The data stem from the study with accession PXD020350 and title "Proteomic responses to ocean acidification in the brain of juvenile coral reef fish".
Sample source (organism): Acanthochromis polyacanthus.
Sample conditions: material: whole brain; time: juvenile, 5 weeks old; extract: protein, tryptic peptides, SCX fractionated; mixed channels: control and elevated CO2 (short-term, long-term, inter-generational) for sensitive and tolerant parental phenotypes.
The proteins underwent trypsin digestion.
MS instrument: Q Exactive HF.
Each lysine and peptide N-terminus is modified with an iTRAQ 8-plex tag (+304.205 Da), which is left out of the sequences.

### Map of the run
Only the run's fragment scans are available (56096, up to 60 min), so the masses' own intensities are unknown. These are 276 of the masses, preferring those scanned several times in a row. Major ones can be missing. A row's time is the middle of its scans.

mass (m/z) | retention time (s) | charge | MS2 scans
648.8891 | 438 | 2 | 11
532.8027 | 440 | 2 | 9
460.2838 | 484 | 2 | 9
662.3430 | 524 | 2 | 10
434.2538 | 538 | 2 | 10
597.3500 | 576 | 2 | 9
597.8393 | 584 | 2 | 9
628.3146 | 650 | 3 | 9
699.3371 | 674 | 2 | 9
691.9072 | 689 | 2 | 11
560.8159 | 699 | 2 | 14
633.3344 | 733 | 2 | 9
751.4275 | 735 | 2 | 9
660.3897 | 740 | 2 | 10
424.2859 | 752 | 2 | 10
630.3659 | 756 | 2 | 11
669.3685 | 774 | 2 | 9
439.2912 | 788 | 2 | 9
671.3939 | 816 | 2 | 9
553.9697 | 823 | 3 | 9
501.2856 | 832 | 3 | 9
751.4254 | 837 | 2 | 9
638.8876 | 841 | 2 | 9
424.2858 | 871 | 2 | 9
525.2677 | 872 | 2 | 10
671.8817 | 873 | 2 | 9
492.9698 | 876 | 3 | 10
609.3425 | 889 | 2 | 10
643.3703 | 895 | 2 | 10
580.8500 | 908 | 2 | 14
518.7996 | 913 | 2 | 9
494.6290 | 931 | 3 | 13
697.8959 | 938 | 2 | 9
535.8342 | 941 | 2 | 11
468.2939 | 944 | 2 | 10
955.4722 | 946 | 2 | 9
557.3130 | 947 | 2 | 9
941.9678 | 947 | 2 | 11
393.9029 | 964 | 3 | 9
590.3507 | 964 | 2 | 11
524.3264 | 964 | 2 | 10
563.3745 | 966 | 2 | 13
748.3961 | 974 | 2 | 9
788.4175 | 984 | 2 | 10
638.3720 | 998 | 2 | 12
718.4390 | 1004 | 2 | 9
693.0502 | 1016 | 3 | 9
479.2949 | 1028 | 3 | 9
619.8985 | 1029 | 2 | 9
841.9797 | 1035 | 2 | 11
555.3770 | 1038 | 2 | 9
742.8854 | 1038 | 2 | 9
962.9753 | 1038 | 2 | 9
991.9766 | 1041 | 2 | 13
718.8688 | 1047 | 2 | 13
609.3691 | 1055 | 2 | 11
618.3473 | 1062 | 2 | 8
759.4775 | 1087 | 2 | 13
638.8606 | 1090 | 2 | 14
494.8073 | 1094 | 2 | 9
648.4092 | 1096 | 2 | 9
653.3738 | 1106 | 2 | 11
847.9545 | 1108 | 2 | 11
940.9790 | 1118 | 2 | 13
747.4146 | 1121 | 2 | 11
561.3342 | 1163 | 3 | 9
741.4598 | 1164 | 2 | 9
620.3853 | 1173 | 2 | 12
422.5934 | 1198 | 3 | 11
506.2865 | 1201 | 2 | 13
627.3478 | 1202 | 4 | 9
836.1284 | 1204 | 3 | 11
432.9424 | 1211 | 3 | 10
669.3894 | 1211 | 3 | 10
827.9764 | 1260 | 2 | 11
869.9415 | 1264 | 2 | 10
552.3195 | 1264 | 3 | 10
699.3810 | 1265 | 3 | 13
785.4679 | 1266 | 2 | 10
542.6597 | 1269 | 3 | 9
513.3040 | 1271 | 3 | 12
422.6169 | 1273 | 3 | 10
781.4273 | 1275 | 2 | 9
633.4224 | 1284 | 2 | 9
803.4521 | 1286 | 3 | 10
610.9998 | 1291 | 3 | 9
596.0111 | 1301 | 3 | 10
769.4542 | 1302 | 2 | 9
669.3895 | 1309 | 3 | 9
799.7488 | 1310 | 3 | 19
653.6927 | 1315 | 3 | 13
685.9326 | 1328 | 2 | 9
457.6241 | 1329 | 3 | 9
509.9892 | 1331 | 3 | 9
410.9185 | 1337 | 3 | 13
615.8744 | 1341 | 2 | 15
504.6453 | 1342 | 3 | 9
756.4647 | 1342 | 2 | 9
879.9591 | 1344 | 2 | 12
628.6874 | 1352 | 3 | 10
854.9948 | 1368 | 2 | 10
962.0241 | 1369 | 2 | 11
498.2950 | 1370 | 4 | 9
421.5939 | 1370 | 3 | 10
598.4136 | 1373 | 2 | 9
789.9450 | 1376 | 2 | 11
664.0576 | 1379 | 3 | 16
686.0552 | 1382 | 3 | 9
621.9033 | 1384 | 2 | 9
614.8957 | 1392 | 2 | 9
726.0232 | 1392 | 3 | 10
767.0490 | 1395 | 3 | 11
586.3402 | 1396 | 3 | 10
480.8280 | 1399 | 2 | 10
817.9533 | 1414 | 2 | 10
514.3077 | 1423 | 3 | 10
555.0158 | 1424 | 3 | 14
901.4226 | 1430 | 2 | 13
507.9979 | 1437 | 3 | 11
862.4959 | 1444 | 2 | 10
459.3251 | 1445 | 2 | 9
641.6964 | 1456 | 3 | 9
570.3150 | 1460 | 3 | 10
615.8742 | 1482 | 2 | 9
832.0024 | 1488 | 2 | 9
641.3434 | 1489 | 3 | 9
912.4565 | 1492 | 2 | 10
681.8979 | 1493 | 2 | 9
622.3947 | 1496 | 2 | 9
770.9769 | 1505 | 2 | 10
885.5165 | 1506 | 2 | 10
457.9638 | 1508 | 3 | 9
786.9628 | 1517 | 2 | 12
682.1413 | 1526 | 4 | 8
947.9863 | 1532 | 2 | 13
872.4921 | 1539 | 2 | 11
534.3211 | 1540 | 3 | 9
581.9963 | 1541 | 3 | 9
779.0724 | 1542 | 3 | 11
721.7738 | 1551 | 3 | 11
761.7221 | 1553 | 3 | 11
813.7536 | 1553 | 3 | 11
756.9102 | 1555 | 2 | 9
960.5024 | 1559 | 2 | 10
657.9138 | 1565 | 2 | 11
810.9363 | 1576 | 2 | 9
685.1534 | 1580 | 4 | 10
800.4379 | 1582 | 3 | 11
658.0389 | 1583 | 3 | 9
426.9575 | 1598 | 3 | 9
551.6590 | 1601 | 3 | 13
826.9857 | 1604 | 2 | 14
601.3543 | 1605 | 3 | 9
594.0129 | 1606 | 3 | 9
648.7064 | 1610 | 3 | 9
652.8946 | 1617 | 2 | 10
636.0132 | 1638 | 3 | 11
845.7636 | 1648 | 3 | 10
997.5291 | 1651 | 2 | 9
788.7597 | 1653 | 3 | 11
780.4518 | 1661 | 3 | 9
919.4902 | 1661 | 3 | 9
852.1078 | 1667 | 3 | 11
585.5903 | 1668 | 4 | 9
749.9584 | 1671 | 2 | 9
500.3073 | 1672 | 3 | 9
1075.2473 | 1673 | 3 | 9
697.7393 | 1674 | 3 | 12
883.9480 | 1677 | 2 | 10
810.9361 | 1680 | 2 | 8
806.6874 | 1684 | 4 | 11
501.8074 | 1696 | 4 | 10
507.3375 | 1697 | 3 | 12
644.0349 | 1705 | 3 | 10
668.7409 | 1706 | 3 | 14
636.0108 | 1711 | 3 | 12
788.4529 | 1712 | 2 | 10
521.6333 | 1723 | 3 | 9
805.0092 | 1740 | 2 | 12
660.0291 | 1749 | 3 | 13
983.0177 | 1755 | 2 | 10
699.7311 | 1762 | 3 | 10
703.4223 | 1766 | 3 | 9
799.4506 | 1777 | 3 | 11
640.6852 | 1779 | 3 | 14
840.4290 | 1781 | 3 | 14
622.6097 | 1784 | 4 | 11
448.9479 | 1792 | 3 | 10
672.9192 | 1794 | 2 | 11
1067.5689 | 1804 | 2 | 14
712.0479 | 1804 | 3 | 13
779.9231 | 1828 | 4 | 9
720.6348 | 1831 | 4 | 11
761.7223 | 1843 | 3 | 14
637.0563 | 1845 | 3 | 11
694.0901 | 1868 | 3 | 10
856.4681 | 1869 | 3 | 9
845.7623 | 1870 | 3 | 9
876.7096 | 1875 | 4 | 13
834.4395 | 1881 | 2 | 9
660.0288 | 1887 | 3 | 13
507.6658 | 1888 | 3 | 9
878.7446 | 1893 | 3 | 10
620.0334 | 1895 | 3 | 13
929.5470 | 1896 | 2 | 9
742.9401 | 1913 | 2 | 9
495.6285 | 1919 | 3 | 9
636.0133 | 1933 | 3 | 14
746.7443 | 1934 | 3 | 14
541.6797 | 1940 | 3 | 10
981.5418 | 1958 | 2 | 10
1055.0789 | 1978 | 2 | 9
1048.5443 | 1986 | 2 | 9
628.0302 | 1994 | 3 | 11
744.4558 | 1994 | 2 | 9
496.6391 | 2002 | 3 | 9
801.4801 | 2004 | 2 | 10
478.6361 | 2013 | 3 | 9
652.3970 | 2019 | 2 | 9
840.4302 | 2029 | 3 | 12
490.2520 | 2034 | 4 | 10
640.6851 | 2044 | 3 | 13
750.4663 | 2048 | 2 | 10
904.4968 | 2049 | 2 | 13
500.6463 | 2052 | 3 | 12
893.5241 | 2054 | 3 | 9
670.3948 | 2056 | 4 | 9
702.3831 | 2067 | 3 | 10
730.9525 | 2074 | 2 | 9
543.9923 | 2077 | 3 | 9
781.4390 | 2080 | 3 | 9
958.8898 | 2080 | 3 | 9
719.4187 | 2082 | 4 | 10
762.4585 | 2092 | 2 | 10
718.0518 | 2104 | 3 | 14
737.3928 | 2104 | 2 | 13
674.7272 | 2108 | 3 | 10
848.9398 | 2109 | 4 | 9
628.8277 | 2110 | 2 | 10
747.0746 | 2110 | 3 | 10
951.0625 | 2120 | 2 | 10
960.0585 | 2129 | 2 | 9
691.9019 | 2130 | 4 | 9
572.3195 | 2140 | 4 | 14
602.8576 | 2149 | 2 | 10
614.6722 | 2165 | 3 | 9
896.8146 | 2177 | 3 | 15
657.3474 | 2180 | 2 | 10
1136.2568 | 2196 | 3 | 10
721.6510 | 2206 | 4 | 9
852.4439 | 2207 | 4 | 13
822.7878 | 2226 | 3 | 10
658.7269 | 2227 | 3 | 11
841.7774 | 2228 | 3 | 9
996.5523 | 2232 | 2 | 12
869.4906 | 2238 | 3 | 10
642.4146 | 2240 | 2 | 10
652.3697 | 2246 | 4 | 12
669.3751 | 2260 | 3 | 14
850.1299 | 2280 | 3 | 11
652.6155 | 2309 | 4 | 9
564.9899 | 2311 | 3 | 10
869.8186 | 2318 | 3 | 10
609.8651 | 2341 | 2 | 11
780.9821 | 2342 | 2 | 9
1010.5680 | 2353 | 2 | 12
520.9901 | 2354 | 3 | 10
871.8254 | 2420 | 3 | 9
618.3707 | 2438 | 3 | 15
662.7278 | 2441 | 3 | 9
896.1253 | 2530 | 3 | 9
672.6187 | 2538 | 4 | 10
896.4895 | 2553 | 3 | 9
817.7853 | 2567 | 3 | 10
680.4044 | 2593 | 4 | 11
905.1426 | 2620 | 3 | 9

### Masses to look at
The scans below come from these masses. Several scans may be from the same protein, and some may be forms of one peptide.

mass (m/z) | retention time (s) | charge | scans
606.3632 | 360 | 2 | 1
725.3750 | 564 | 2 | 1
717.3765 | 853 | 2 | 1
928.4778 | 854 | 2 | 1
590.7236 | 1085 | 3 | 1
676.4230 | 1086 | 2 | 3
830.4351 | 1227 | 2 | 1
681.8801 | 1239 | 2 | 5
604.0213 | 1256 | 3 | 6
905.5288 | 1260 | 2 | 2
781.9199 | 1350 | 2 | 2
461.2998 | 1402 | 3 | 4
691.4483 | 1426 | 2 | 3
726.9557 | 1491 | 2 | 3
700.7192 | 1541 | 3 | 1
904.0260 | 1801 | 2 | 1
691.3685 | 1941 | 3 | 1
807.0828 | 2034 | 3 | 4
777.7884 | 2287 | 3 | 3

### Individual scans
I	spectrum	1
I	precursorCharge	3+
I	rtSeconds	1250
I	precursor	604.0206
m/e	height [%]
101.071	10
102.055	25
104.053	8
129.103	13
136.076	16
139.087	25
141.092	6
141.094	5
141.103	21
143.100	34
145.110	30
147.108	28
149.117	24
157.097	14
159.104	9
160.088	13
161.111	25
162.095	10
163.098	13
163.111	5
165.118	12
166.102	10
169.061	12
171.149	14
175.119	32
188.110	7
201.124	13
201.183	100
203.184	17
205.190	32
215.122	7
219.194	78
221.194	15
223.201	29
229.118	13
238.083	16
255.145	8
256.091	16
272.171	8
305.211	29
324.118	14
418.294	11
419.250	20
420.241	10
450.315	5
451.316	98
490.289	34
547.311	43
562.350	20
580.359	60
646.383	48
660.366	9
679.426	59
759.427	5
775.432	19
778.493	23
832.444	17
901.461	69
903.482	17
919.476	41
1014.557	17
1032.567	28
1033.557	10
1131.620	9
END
Candidate sequences: {"NAGVEGSLVVEK": "99%"}
From: 60 kDa heat shock protein, mitochondrial (A0A3Q1GLF2)
Peak annotations:
mz,ion
102.055,imm. E
129.103,internal GV-CO
157.097,internal GV
201.124,internal SL
229.118,internal VE
305.211,whole tag
419.250,b1
451.316,y1
490.289,b2
547.311,b3
562.350,y2-H2O
580.359,y2
646.383,b4
679.426,y3
778.493,y4
832.444,b6
901.461,b7-H2O
919.476,b7
1014.557,b8-H2O
1032.567,b8
1131.620,b9

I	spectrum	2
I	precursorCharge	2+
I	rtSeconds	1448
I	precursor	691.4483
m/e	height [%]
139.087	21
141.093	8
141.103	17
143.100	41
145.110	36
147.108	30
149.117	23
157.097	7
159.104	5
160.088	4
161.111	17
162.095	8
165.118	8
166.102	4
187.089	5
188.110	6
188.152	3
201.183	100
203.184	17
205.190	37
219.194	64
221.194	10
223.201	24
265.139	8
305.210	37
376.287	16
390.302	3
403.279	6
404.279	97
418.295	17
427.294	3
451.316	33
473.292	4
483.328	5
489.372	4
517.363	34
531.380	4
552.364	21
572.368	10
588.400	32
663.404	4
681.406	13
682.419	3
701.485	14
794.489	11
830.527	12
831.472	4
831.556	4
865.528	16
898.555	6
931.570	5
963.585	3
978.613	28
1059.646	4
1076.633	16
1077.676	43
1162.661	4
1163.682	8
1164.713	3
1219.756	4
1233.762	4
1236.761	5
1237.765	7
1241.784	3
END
Candidate sequences: {"VLALETK": "75%", "VLAIETK": "25%"}
The I/L forms fit the peaks equally well.
From: Leucine rich pentatricopeptide repeat containing (A0A3Q1GHU0)
Peak annotations, taking the likeliest candidate:
mz,ion
305.210,whole tag
376.287,a1
404.279,b1
451.316,y1
489.372,a2
517.363,b2
552.364,y2
588.400,b3
681.406,y3
701.485,b4
794.489,y4
830.527,b5
865.528,y5
931.570,b6
978.613,y6

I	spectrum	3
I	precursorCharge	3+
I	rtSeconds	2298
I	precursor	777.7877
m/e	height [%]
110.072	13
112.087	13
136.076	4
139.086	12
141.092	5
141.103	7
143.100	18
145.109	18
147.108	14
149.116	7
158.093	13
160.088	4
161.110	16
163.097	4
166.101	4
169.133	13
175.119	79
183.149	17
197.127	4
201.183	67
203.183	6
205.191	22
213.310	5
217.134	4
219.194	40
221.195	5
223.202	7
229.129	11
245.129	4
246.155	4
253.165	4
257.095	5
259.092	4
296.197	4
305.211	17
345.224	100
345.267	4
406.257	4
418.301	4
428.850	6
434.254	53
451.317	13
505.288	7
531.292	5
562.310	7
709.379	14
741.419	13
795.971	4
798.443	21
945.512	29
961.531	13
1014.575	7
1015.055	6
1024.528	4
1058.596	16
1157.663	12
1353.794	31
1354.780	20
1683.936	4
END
Candidate sequences: {"EAGFLRPVVIFGPIADVAR": "99%"}
From: Zona occludens protein 1 (A0A3Q1GH28)
Peak annotations:
mz,ion
112.087,imm. R-NH3
158.093,y1-NH3
169.133,internal PV-CO
175.119,y1
197.127,internal PV
229.129,y2-NH3
246.155,y2
296.197,internal PVV
305.211,whole tag
345.224,y3
406.257,a1
434.254,b1
505.288,b2
531.292,y5
562.310,b3
709.379,b4
741.419,y7
795.971,b12++
798.443,y8
945.512,y9
961.531,b6-NH3
1058.596,y10
1157.663,y11
1353.794,y13

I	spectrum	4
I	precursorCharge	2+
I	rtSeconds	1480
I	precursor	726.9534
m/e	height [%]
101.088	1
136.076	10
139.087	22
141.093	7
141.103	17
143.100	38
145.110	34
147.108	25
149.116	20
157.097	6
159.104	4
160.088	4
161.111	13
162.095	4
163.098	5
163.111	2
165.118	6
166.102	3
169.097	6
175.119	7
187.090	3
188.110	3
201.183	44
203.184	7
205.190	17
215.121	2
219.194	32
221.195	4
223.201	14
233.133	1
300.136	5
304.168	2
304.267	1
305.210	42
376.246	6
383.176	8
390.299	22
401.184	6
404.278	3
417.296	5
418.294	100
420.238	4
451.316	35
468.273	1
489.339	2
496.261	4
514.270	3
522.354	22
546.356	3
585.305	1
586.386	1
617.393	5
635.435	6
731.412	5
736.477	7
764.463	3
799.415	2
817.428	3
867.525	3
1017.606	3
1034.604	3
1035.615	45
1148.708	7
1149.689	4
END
Candidate sequences: {"IPAMTIAK": "99%"}
From: 60 kDa heat shock protein, mitochondrial (A0A3Q1GLF2)
Peak annotations:
mz,ion
300.136,internal PAM
305.210,whole tag
390.299,a1
401.184,internal PAMT
418.294,b1
451.316,y1
514.270,internal PAMTI
522.354,y2
585.305,internal PAMTIA
586.386,b3
635.435,y3
736.477,y4
867.525,y5
1017.606,y7-H2O
1035.615,y7

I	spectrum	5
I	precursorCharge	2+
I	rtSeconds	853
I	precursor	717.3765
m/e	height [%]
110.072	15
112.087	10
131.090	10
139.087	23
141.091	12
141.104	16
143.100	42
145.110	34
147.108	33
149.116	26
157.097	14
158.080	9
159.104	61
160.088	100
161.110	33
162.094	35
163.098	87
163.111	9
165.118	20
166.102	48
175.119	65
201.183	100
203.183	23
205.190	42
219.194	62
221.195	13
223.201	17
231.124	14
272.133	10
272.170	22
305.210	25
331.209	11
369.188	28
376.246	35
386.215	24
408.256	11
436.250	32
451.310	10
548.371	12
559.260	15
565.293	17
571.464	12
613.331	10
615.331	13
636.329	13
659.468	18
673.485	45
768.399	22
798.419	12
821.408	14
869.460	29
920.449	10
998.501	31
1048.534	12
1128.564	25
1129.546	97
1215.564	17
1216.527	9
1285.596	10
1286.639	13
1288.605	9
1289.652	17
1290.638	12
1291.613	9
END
Candidate sequences: {"MEAANVQPNR": "99%"}
From: Leucine rich pentatricopeptide repeat containing (A0A3Q1GHU0)
Peak annotations:
mz,ion
112.087,imm. R-NH3
175.119,y1
272.133,y2-NH3
305.210,whole tag
369.188,y3-NH3
386.215,y3
408.256,a1
436.250,b1
565.293,b2
613.331,y5
636.329,b3
798.419,y7
821.408,b5
869.460,y8
998.501,y9
1048.534,b7
1128.564,b8-NH3

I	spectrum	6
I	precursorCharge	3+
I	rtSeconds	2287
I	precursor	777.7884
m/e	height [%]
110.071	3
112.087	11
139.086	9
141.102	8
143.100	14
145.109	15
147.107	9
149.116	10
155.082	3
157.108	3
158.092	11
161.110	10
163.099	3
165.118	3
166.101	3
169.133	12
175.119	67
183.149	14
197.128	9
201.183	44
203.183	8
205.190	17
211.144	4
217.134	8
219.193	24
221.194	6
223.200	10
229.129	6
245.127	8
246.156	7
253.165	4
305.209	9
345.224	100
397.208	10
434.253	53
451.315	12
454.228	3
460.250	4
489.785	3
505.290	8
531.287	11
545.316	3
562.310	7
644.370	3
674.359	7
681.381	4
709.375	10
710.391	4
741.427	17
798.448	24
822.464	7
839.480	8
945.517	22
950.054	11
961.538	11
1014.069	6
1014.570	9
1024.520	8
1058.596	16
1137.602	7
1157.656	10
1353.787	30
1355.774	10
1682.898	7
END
The same precursor as scan 3 and at about the same time. Recurring here: that scan's y3, y5, y7, y8, y9, y10, y11 and y13.
Candidate sequences: {"EAGFLRPVVIFGPIADVAR": "99%"}
From: Zona occludens protein 1 (A0A3Q1GH28)
Peak annotations:
mz,ion
112.087,imm. R-NH3
155.082,internal GP
157.108,y1-H2O
158.092,y1-NH3
169.133,internal PV-CO
175.119,y1
183.149,internal PI-CO
197.128,internal PV
211.144,internal PI
229.129,y2-NH3
246.156,y2
305.209,whole tag
345.224,y3
397.208,internal PIAD
434.253,b1
460.250,y4
489.785,b6++
505.290,b2
531.287,y5
562.310,b3
644.370,y6
681.381,a4
709.375,b4
741.427,y7
798.448,y8
822.464,b5
945.517,y9
961.538,b6-NH3
1058.596,y10
1157.656,y11
1353.787,y13

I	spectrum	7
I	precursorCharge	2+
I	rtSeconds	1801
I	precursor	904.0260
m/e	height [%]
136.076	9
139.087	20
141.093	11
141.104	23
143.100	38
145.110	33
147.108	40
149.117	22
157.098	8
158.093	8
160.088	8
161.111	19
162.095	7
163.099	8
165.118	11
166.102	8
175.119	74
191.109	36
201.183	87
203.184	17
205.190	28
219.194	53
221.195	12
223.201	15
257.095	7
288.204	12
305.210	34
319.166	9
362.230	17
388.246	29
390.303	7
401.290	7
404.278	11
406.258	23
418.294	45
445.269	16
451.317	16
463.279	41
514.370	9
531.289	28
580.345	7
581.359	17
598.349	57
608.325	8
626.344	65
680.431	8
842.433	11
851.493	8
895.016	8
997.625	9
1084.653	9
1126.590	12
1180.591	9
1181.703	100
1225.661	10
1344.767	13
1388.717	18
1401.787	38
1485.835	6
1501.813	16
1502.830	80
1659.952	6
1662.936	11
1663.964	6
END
Candidate sequences: {"TGYPSGNQALLLLR": "99%"}
From: Leucine rich pentatricopeptide repeat containing (A0A3Q1GHU0)
Peak annotations:
mz,ion
136.076,imm. Y
158.093,y1-NH3
175.119,y1
288.204,y2
305.210,whole tag
401.290,y3
406.258,b1
445.269,b2-H2O
463.279,b2
514.370,y4
598.349,a3
608.325,b3-H2O
626.344,b3
895.016,p-H2O++
997.625,y9
1084.653,y10
1180.591,b9
1181.703,y11
1344.767,y12
1401.787,y13
1501.813,b12-H2O
1502.830,b12-NH3
Another precursor seems to contribute: IYVGNLPVDVQER [z=2] - y4 531.289, b2 581.359, b3 680.431, y7 842.433, b5 851.493, y10 1126.590, y11 1225.661, y12 1388.717

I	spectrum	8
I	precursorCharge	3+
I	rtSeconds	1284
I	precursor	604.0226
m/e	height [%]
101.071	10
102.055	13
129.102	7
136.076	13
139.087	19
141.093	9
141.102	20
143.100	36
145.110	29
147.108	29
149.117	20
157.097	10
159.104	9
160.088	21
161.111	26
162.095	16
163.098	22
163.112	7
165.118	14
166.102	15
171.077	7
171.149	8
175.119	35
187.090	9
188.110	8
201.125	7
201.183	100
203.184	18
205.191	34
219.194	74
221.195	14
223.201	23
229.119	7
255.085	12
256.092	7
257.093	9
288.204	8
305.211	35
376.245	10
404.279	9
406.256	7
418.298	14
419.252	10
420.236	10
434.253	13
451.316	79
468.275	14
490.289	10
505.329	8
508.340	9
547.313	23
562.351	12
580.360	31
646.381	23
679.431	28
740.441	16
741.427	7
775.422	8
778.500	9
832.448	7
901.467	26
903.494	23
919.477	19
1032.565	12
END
The same precursor as scan 1. Recurring here: scan 1's b4, b6, b7, b8, y1, y2, y3 and y4.
Candidate sequences: {"NAGVEGSLVVEK": "99%"}
From: 60 kDa heat shock protein, mitochondrial (A0A3Q1GLF2)
Peak annotations:
mz,ion
102.055,imm. E
305.211,whole tag
419.252,b1
451.316,y1
490.289,b2
547.313,b3
562.351,y2-H2O
580.360,y2
646.381,b4
679.431,y3
775.422,b5
778.500,y4
832.448,b6
901.467,b7-H2O
919.477,b7
1032.565,b8

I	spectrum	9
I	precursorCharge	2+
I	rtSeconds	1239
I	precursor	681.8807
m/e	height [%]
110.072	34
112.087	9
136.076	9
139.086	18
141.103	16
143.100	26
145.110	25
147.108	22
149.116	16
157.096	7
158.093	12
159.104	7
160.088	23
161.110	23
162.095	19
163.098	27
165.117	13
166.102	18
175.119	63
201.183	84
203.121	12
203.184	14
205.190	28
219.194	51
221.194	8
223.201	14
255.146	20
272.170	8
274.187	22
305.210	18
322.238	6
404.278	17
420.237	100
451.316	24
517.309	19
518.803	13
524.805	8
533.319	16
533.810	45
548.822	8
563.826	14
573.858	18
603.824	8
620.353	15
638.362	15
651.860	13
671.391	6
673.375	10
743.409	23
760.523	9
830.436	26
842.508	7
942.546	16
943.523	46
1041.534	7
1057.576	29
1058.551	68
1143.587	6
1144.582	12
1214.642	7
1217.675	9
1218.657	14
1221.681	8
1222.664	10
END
Candidate sequences: {"DISPESLAAR": "99%"}
From: Zona occludens protein 1 (A0A3Q1GH28)
Peak annotations:
mz,ion
112.087,imm. R-NH3
158.093,y1-NH3
175.119,y1
305.210,whole tag
420.237,b1
517.309,y5
533.319,b2
620.353,b3
673.375,p-NH3++
743.409,y7
830.436,y8
943.523,y9

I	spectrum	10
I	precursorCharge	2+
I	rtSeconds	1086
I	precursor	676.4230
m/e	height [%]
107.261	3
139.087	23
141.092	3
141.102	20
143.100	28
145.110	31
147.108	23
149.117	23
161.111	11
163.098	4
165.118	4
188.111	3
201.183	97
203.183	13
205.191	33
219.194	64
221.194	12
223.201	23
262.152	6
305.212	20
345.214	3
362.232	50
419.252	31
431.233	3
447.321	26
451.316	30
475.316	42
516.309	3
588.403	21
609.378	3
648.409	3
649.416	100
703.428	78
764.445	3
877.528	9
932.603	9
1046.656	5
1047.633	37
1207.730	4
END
Candidate sequences: {"GIIDPTK": "99%"}
From: 60 kDa heat shock protein, mitochondrial (A0A3Q1GLF2)
Peak annotations:
mz,ion
305.212,whole tag
362.232,b1
447.321,a2
451.316,y1
475.316,b2
588.403,b3
649.416,y3
703.428,b4
764.445,y4
877.528,y5

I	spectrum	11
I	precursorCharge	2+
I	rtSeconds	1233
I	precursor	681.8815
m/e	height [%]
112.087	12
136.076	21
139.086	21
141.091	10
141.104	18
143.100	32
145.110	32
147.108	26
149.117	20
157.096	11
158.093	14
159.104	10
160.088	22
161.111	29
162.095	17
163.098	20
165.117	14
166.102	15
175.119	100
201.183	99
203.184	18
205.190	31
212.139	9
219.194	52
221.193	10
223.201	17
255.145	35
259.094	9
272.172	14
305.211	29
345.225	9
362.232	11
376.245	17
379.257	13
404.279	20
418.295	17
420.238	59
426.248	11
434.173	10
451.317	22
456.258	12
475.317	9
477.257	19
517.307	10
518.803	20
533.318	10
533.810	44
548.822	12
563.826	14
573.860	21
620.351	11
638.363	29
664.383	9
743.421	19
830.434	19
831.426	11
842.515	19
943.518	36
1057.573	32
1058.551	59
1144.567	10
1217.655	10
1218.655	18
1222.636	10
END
The same precursor as scan 9 and at about the same time. Shared peaks include that scan's b1, b2, b3, y1, y5, y8 and y9.
Candidate sequences: {"DISPESLAAR": "98%"}
From: Zona occludens protein 1 (A0A3Q1GH28)
Peak annotations:
mz,ion
112.087,imm. R-NH3
158.093,y1-NH3
175.119,y1
305.211,whole tag
420.238,b1
517.307,y5
533.318,b2
620.351,b3
830.434,y8
943.518,y9

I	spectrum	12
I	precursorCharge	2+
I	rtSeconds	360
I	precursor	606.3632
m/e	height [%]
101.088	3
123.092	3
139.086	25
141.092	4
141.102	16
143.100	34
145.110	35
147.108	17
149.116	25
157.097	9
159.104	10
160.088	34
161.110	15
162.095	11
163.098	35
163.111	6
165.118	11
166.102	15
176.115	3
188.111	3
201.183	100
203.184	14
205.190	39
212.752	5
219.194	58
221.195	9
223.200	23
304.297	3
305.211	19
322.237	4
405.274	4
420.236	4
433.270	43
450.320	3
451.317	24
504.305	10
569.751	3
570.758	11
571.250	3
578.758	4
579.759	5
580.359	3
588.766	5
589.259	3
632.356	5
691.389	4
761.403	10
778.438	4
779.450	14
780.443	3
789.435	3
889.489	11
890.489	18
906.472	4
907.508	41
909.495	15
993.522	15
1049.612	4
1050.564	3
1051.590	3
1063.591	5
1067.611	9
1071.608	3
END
Candidate sequences: no reliable match

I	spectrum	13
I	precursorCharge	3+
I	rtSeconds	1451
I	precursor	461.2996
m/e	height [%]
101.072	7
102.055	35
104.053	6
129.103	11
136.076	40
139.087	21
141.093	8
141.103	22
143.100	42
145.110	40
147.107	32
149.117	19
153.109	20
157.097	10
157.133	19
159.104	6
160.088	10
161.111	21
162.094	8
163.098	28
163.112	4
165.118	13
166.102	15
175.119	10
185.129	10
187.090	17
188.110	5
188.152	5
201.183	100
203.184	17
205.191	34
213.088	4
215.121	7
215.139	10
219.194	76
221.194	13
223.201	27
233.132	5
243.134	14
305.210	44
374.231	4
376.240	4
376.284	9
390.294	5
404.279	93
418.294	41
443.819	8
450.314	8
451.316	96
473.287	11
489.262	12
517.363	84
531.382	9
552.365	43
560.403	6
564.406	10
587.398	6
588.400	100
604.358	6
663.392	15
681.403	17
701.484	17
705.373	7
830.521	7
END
Candidate sequences: {"VLALETK": "75%", "VLAIETK": "25%"}
The I/L forms fit the peaks equally well.
From: Leucine rich pentatricopeptide repeat containing (A0A3Q1GHU0)
Peak annotations, taking the likeliest candidate:
mz,ion
102.055,imm. E
305.210,whole tag
376.284,a1
404.279,b1
451.316,y1
517.363,b2
552.365,y2
560.403,a3
588.400,b3
663.392,y3-H2O
681.403,y3
701.484,b4
830.521,b5

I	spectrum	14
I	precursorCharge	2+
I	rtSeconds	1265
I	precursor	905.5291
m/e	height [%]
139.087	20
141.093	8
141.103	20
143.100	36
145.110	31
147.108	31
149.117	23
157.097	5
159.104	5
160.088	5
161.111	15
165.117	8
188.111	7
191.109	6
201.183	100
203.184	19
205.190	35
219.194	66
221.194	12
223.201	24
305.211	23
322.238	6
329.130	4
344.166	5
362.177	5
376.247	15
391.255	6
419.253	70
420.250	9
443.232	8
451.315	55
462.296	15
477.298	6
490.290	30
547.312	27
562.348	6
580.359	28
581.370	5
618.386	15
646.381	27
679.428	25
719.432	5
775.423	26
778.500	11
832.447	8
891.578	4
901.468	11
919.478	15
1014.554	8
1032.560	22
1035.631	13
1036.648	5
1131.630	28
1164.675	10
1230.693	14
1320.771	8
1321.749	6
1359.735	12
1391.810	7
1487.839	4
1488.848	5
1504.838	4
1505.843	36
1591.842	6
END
Same neutral mass as scan 8, in a different charge state and at about the same time. Recurring here: scan 8's b5, b6, b7, b8, y1, y2, y3 and y4.
Candidate sequences: {"NAGVEGSLVVEK": "99%"}
From: 60 kDa heat shock protein, mitochondrial (A0A3Q1GLF2)
Peak annotations:
mz,ion
157.097,internal GV
305.211,whole tag
391.255,a1
419.253,b1
451.315,y1
462.296,a2
490.290,b2
547.312,b3
562.348,y2-H2O
580.359,y2
618.386,a4
646.381,b4
679.428,y3
775.423,b5
778.500,y4
832.447,b6
891.578,y5
901.468,b7-H2O
919.478,b7
1014.554,b8-H2O
1032.560,b8
1035.631,y7
1131.630,b9
1164.675,y8
1230.693,b10
1320.771,y10
1359.735,b11
1391.810,y11

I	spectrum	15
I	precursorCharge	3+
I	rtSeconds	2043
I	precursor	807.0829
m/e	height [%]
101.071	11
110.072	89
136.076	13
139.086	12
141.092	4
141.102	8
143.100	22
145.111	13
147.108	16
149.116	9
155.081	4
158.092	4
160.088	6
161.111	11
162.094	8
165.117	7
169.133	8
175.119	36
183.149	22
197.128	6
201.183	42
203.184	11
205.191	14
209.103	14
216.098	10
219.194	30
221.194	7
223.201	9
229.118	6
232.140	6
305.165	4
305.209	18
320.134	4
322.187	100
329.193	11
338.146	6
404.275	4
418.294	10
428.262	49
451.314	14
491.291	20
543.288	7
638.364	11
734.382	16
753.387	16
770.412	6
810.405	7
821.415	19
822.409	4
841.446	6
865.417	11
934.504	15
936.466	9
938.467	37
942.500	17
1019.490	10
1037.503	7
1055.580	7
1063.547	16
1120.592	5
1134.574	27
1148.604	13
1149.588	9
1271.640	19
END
Candidate sequences: unidentified

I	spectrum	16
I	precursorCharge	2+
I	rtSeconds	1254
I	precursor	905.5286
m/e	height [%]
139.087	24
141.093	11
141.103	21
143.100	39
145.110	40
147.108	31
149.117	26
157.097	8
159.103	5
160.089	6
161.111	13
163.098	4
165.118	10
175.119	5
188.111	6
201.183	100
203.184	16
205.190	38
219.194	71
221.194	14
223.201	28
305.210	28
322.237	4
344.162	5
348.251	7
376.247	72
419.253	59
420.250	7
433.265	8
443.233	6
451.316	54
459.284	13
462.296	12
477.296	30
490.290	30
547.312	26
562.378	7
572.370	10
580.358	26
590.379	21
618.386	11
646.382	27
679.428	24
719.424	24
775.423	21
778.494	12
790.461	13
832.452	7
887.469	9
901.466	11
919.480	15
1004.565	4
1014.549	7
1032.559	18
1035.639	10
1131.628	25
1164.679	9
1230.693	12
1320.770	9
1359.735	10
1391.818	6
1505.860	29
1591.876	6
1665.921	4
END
The same precursor as scan 14 and at about the same time. Recurring here: scan 14's y1, y2, y3, y4, y7, y8, y10 and y11.
Candidate sequences: {"NAGVEGSLVVEK": "99%"}
From: 60 kDa heat shock protein, mitochondrial (A0A3Q1GLF2)
Peak annotations:
mz,ion
305.210,whole tag
419.253,b1
451.316,y1
462.296,a2
490.290,b2
547.312,b3
580.358,y2
618.386,a4
646.382,b4
679.428,y3
775.423,b5
778.494,y4
832.452,b6
901.466,b7-H2O
919.480,b7
1004.565,a8
1014.549,b8-H2O
1032.559,b8
1035.639,y7
1131.628,b9
1164.679,y8
1230.693,b10
1320.770,y10
1359.735,b11
1391.818,y11

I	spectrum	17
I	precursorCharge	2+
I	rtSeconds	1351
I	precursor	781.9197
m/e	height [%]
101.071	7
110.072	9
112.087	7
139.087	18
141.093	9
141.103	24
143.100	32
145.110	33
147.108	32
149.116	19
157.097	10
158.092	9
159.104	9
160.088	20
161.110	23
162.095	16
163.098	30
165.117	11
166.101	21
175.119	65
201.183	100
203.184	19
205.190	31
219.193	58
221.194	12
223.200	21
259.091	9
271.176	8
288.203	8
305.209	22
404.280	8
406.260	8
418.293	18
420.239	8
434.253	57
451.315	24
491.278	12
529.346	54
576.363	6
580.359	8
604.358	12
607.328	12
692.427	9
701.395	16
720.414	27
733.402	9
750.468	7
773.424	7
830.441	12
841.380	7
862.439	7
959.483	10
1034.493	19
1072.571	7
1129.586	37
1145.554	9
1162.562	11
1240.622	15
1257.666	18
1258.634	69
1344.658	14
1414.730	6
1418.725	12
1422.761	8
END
Candidate sequences: {"EGLEEGDQILR": "99%"}
From: Zona occludens protein 1 (A0A3Q1GH28)
Peak annotations:
mz,ion
101.071,imm. Q
112.087,imm. R-NH3
158.092,y1-NH3
175.119,y1
271.176,y2-NH3
288.203,y2
406.260,a1
434.253,b1
491.278,b2
529.346,y4
576.363,a3
604.358,b3
701.395,y6
733.402,b4
830.441,y7
862.439,b5
959.483,y8
1034.493,b7
1072.571,y9
1129.586,y10
1162.562,b8

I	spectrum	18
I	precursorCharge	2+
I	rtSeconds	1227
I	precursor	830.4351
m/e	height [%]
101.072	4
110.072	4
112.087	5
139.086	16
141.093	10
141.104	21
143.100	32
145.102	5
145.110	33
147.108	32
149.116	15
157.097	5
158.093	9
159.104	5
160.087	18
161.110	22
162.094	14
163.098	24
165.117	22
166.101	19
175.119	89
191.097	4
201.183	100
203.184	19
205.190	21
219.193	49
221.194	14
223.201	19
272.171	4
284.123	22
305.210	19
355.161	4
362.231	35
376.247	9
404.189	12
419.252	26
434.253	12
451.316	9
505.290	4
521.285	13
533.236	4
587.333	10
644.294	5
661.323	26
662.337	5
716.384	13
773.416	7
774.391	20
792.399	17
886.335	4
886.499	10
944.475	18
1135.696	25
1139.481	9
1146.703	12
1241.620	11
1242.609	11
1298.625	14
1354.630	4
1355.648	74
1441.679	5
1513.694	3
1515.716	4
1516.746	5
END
Candidate sequences: {"GGPAEGLLQENDR": "99%"}
From: Zona occludens protein 1 (A0A3Q1GH28)
Peak annotations:
mz,ion
101.072,imm. Q
112.087,imm. R-NH3
158.093,y1-NH3
175.119,y1
355.161,internal GPAE
362.231,b1
404.189,y3
419.252,b2
533.236,y4
716.384,b5
773.416,b6
886.499,b7
944.475,y8
1241.620,y11
1298.625,y12

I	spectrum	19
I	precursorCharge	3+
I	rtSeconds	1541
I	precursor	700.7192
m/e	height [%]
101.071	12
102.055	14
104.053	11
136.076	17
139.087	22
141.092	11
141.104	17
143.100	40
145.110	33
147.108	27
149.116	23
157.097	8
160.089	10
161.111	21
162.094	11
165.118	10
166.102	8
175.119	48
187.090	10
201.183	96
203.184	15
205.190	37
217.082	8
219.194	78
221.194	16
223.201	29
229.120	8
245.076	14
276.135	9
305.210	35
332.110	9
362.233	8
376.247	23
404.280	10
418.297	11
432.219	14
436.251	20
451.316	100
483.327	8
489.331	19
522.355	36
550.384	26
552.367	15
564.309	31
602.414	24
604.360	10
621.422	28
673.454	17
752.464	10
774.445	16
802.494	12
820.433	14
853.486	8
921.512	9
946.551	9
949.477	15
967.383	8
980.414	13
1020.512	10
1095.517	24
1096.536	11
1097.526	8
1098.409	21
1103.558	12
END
Candidate sequences: {"ALLAEGSSEDAMAVK": "99%"}
From: Leucine rich pentatricopeptide repeat containing (A0A3Q1GHU0)
Peak annotations:
mz,ion
102.055,imm. E
104.053,imm. M
305.210,whole tag
332.110,internal SED
376.247,b1
451.316,y1
489.331,b2
550.384,y2
602.414,b3
621.422,y3
673.454,b4
752.464,y4
802.494,b5
946.551,b7

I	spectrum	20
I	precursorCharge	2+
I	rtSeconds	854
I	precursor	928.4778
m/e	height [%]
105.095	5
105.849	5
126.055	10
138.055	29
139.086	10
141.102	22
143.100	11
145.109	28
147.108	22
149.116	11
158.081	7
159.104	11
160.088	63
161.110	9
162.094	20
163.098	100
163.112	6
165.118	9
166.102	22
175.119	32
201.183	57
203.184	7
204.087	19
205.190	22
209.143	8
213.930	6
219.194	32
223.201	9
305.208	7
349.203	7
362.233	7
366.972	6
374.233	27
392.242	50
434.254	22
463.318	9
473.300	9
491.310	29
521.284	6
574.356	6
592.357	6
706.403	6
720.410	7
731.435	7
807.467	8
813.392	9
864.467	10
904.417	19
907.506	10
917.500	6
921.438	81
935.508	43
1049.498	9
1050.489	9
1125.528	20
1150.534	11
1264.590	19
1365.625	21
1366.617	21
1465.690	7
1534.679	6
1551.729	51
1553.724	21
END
Candidate sequences: {"SVTNTGAPPTSSYNR": "99%"}
From: Zona occludens protein 1 (A0A3Q1GH28)
Peak annotations:
mz,ion
175.119,y1
392.242,b1
463.318,a2
473.300,b2-H2O
491.310,b2
574.356,b3-H2O
592.357,b3
706.403,b4
864.467,b6
904.417,y8-NH3
907.506,a7
917.500,b7-H2O
921.438,y8
935.508,b7
1049.498,y10
1150.534,y11
1264.590,y12
1365.625,y13
1366.617,y13 M+1

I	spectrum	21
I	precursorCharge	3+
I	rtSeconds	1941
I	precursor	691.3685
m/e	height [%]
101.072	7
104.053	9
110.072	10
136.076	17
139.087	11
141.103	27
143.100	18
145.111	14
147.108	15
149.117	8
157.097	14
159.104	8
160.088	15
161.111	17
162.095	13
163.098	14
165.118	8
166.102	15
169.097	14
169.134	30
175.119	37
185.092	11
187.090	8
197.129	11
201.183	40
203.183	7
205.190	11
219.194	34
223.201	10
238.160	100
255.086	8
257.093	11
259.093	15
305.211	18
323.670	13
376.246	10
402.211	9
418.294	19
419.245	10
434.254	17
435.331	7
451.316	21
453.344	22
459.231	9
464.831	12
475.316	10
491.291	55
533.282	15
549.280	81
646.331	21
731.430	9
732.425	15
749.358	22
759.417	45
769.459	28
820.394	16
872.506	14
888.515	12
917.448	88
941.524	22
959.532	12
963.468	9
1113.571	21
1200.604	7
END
Candidate sequences: {"EDPLLSPVPASENPFR": "99%"}
From: Guanine nucleotide-binding protein subunit gamma (A0A3Q1FJ95)
Peak annotations:
mz,ion
175.119,y1
305.211,whole tag
402.211,y3-NH3
419.245,y3
434.254,b1
459.231,y8++
533.282,y4
549.280,b2
646.331,b3
749.358,y6
759.417,b4
820.394,y7
872.506,b5
917.448,y8
941.524,b6-H2O
959.532,b6
1113.571,y10
1200.604,y11

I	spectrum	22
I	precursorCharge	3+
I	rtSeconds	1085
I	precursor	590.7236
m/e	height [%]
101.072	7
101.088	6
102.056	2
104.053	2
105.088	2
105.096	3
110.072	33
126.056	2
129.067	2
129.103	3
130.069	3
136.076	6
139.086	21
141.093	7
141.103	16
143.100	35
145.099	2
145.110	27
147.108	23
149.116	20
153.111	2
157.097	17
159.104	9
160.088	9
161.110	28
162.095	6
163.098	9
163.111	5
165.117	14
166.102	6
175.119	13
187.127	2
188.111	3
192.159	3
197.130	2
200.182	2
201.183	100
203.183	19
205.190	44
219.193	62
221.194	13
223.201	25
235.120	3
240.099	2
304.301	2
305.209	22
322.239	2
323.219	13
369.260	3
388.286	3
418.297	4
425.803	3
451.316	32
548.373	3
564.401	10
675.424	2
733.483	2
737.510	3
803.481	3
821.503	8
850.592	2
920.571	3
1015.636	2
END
Candidate sequences: {"KLVEQLK": "90%"}
From: Guanine nucleotide-binding protein subunit gamma (A0A3Q1FJ95)
Peak annotations:
mz,ion
101.072,imm. Q
102.056,imm. E
369.260,b1++
425.803,b2++
451.316,y1
564.401,y2
675.424,y3-NH3
737.510,b1
803.481,y4-H2O
821.503,y4
850.592,b2
920.571,y5
1015.636,y6-H2O

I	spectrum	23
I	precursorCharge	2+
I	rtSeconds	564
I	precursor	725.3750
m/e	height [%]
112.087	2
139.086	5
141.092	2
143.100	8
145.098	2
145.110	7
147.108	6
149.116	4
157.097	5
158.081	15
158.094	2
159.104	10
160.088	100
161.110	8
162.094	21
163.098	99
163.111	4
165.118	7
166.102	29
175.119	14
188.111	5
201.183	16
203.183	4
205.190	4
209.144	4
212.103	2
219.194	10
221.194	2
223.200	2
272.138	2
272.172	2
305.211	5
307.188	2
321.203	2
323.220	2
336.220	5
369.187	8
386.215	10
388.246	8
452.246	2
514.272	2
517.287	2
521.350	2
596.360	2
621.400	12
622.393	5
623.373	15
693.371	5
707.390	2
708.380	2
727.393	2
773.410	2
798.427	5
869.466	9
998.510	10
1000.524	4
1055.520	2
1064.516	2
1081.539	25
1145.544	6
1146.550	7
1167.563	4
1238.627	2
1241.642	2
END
Against scan 5, the neutral mass is about 16.00 Da heavier. Recurring here: that scan's y1, y3, y7, y8 and y9. Shifted by that mass: scan 5's b1 to 452.246, b7 to 1064.516.
Candidate sequences: {"M(ox)EAANVQPNR": "90%"}
From: Leucine rich pentatricopeptide repeat containing (A0A3Q1GHU0)
Peak annotations:
mz,ion
112.087,imm. R-NH3
158.094,y1-NH3
175.119,y1
272.138,y2-NH3
305.211,whole tag
369.187,y3-NH3
386.215,y3
452.246,b1
514.272,y4
727.393,y6
773.410,b5-CH4SO
798.427,y7
869.466,y8
998.510,y9
1064.516,b7

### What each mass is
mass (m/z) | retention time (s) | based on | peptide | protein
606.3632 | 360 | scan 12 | unknown | -
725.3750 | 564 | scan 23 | M(ox)EAANVQPNR | Leucine rich pentatricopeptide repeat containing (A0A3Q1GHU0)
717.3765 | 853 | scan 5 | MEAANVQPNR | Leucine rich pentatricopeptide repeat containing (A0A3Q1GHU0)
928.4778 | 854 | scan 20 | SVTNTGAPPTSSYNR | Zona occludens protein 1 (A0A3Q1GH28)
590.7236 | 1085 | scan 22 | KLVEQLK | Guanine nucleotide-binding protein subunit gamma (A0A3Q1FJ95)
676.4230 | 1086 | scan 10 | GIIDPTK | 60 kDa heat shock protein, mitochondrial (A0A3Q1GLF2)
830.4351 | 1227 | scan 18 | GGPAEGLLQENDR | Zona occludens protein 1 (A0A3Q1GH28)
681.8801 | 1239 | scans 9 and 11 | DISPESLAAR | Zona occludens protein 1 (A0A3Q1GH28)
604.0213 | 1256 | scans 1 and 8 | NAGVEGSLVVEK | 60 kDa heat shock protein, mitochondrial (A0A3Q1GLF2)
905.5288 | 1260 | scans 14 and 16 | NAGVEGSLVVEK | 60 kDa heat shock protein, mitochondrial (A0A3Q1GLF2)
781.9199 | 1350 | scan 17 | EGLEEGDQILR | Zona occludens protein 1 (A0A3Q1GH28)
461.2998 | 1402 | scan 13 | VLALETK (I or L uncertain) | Leucine rich pentatricopeptide repeat containing (A0A3Q1GHU0)
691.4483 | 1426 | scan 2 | VLALETK (I or L uncertain) | Leucine rich pentatricopeptide repeat containing (A0A3Q1GHU0)
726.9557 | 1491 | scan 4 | IPAMTIAK | 60 kDa heat shock protein, mitochondrial (A0A3Q1GLF2)
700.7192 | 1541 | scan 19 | ALLAEGSSEDAMAVK | Leucine rich pentatricopeptide repeat containing (A0A3Q1GHU0)
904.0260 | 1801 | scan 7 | TGYPSGNQALLLLR | Leucine rich pentatricopeptide repeat containing (A0A3Q1GHU0)
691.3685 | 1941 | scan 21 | EDPLLSPVPASENPFR | Guanine nucleotide-binding protein subunit gamma (A0A3Q1FJ95)
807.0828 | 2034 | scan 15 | unknown | -
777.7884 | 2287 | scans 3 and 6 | EAGFLRPVVIFGPIADVAR | Zona occludens protein 1 (A0A3Q1GH28)

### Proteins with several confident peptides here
- Scans 1, 4, 8, 10, 14 and 16: 3 peptides of 60 kDa heat shock protein, mitochondrial (A0A3Q1GLF2). These scans cover residues 508-527 and 551-557 of its 609 residues.
- Scans 2, 5, 7, 13, 19 and 23: 4 peptides of Leucine rich pentatricopeptide repeat containing (A0A3Q1GHU0). These scans cover residues 127-140, 200-209, 684-690 and 1107-1121 of its 1426 residues.
- Scans 3, 6, 9, 11, 17, 18 and 20: 5 peptides of Zona occludens protein 1 (A0A3Q1GH28). These scans cover residues 155-167, 320-329, 565-575, 746-764 and 1555-1569 of its 1797 residues.
- Scans 21 and 22: 2 peptides of Guanine nucleotide-binding protein subunit gamma (A0A3Q1FJ95). These scans cover residues 14-20 and 47-62 of its 71 residues.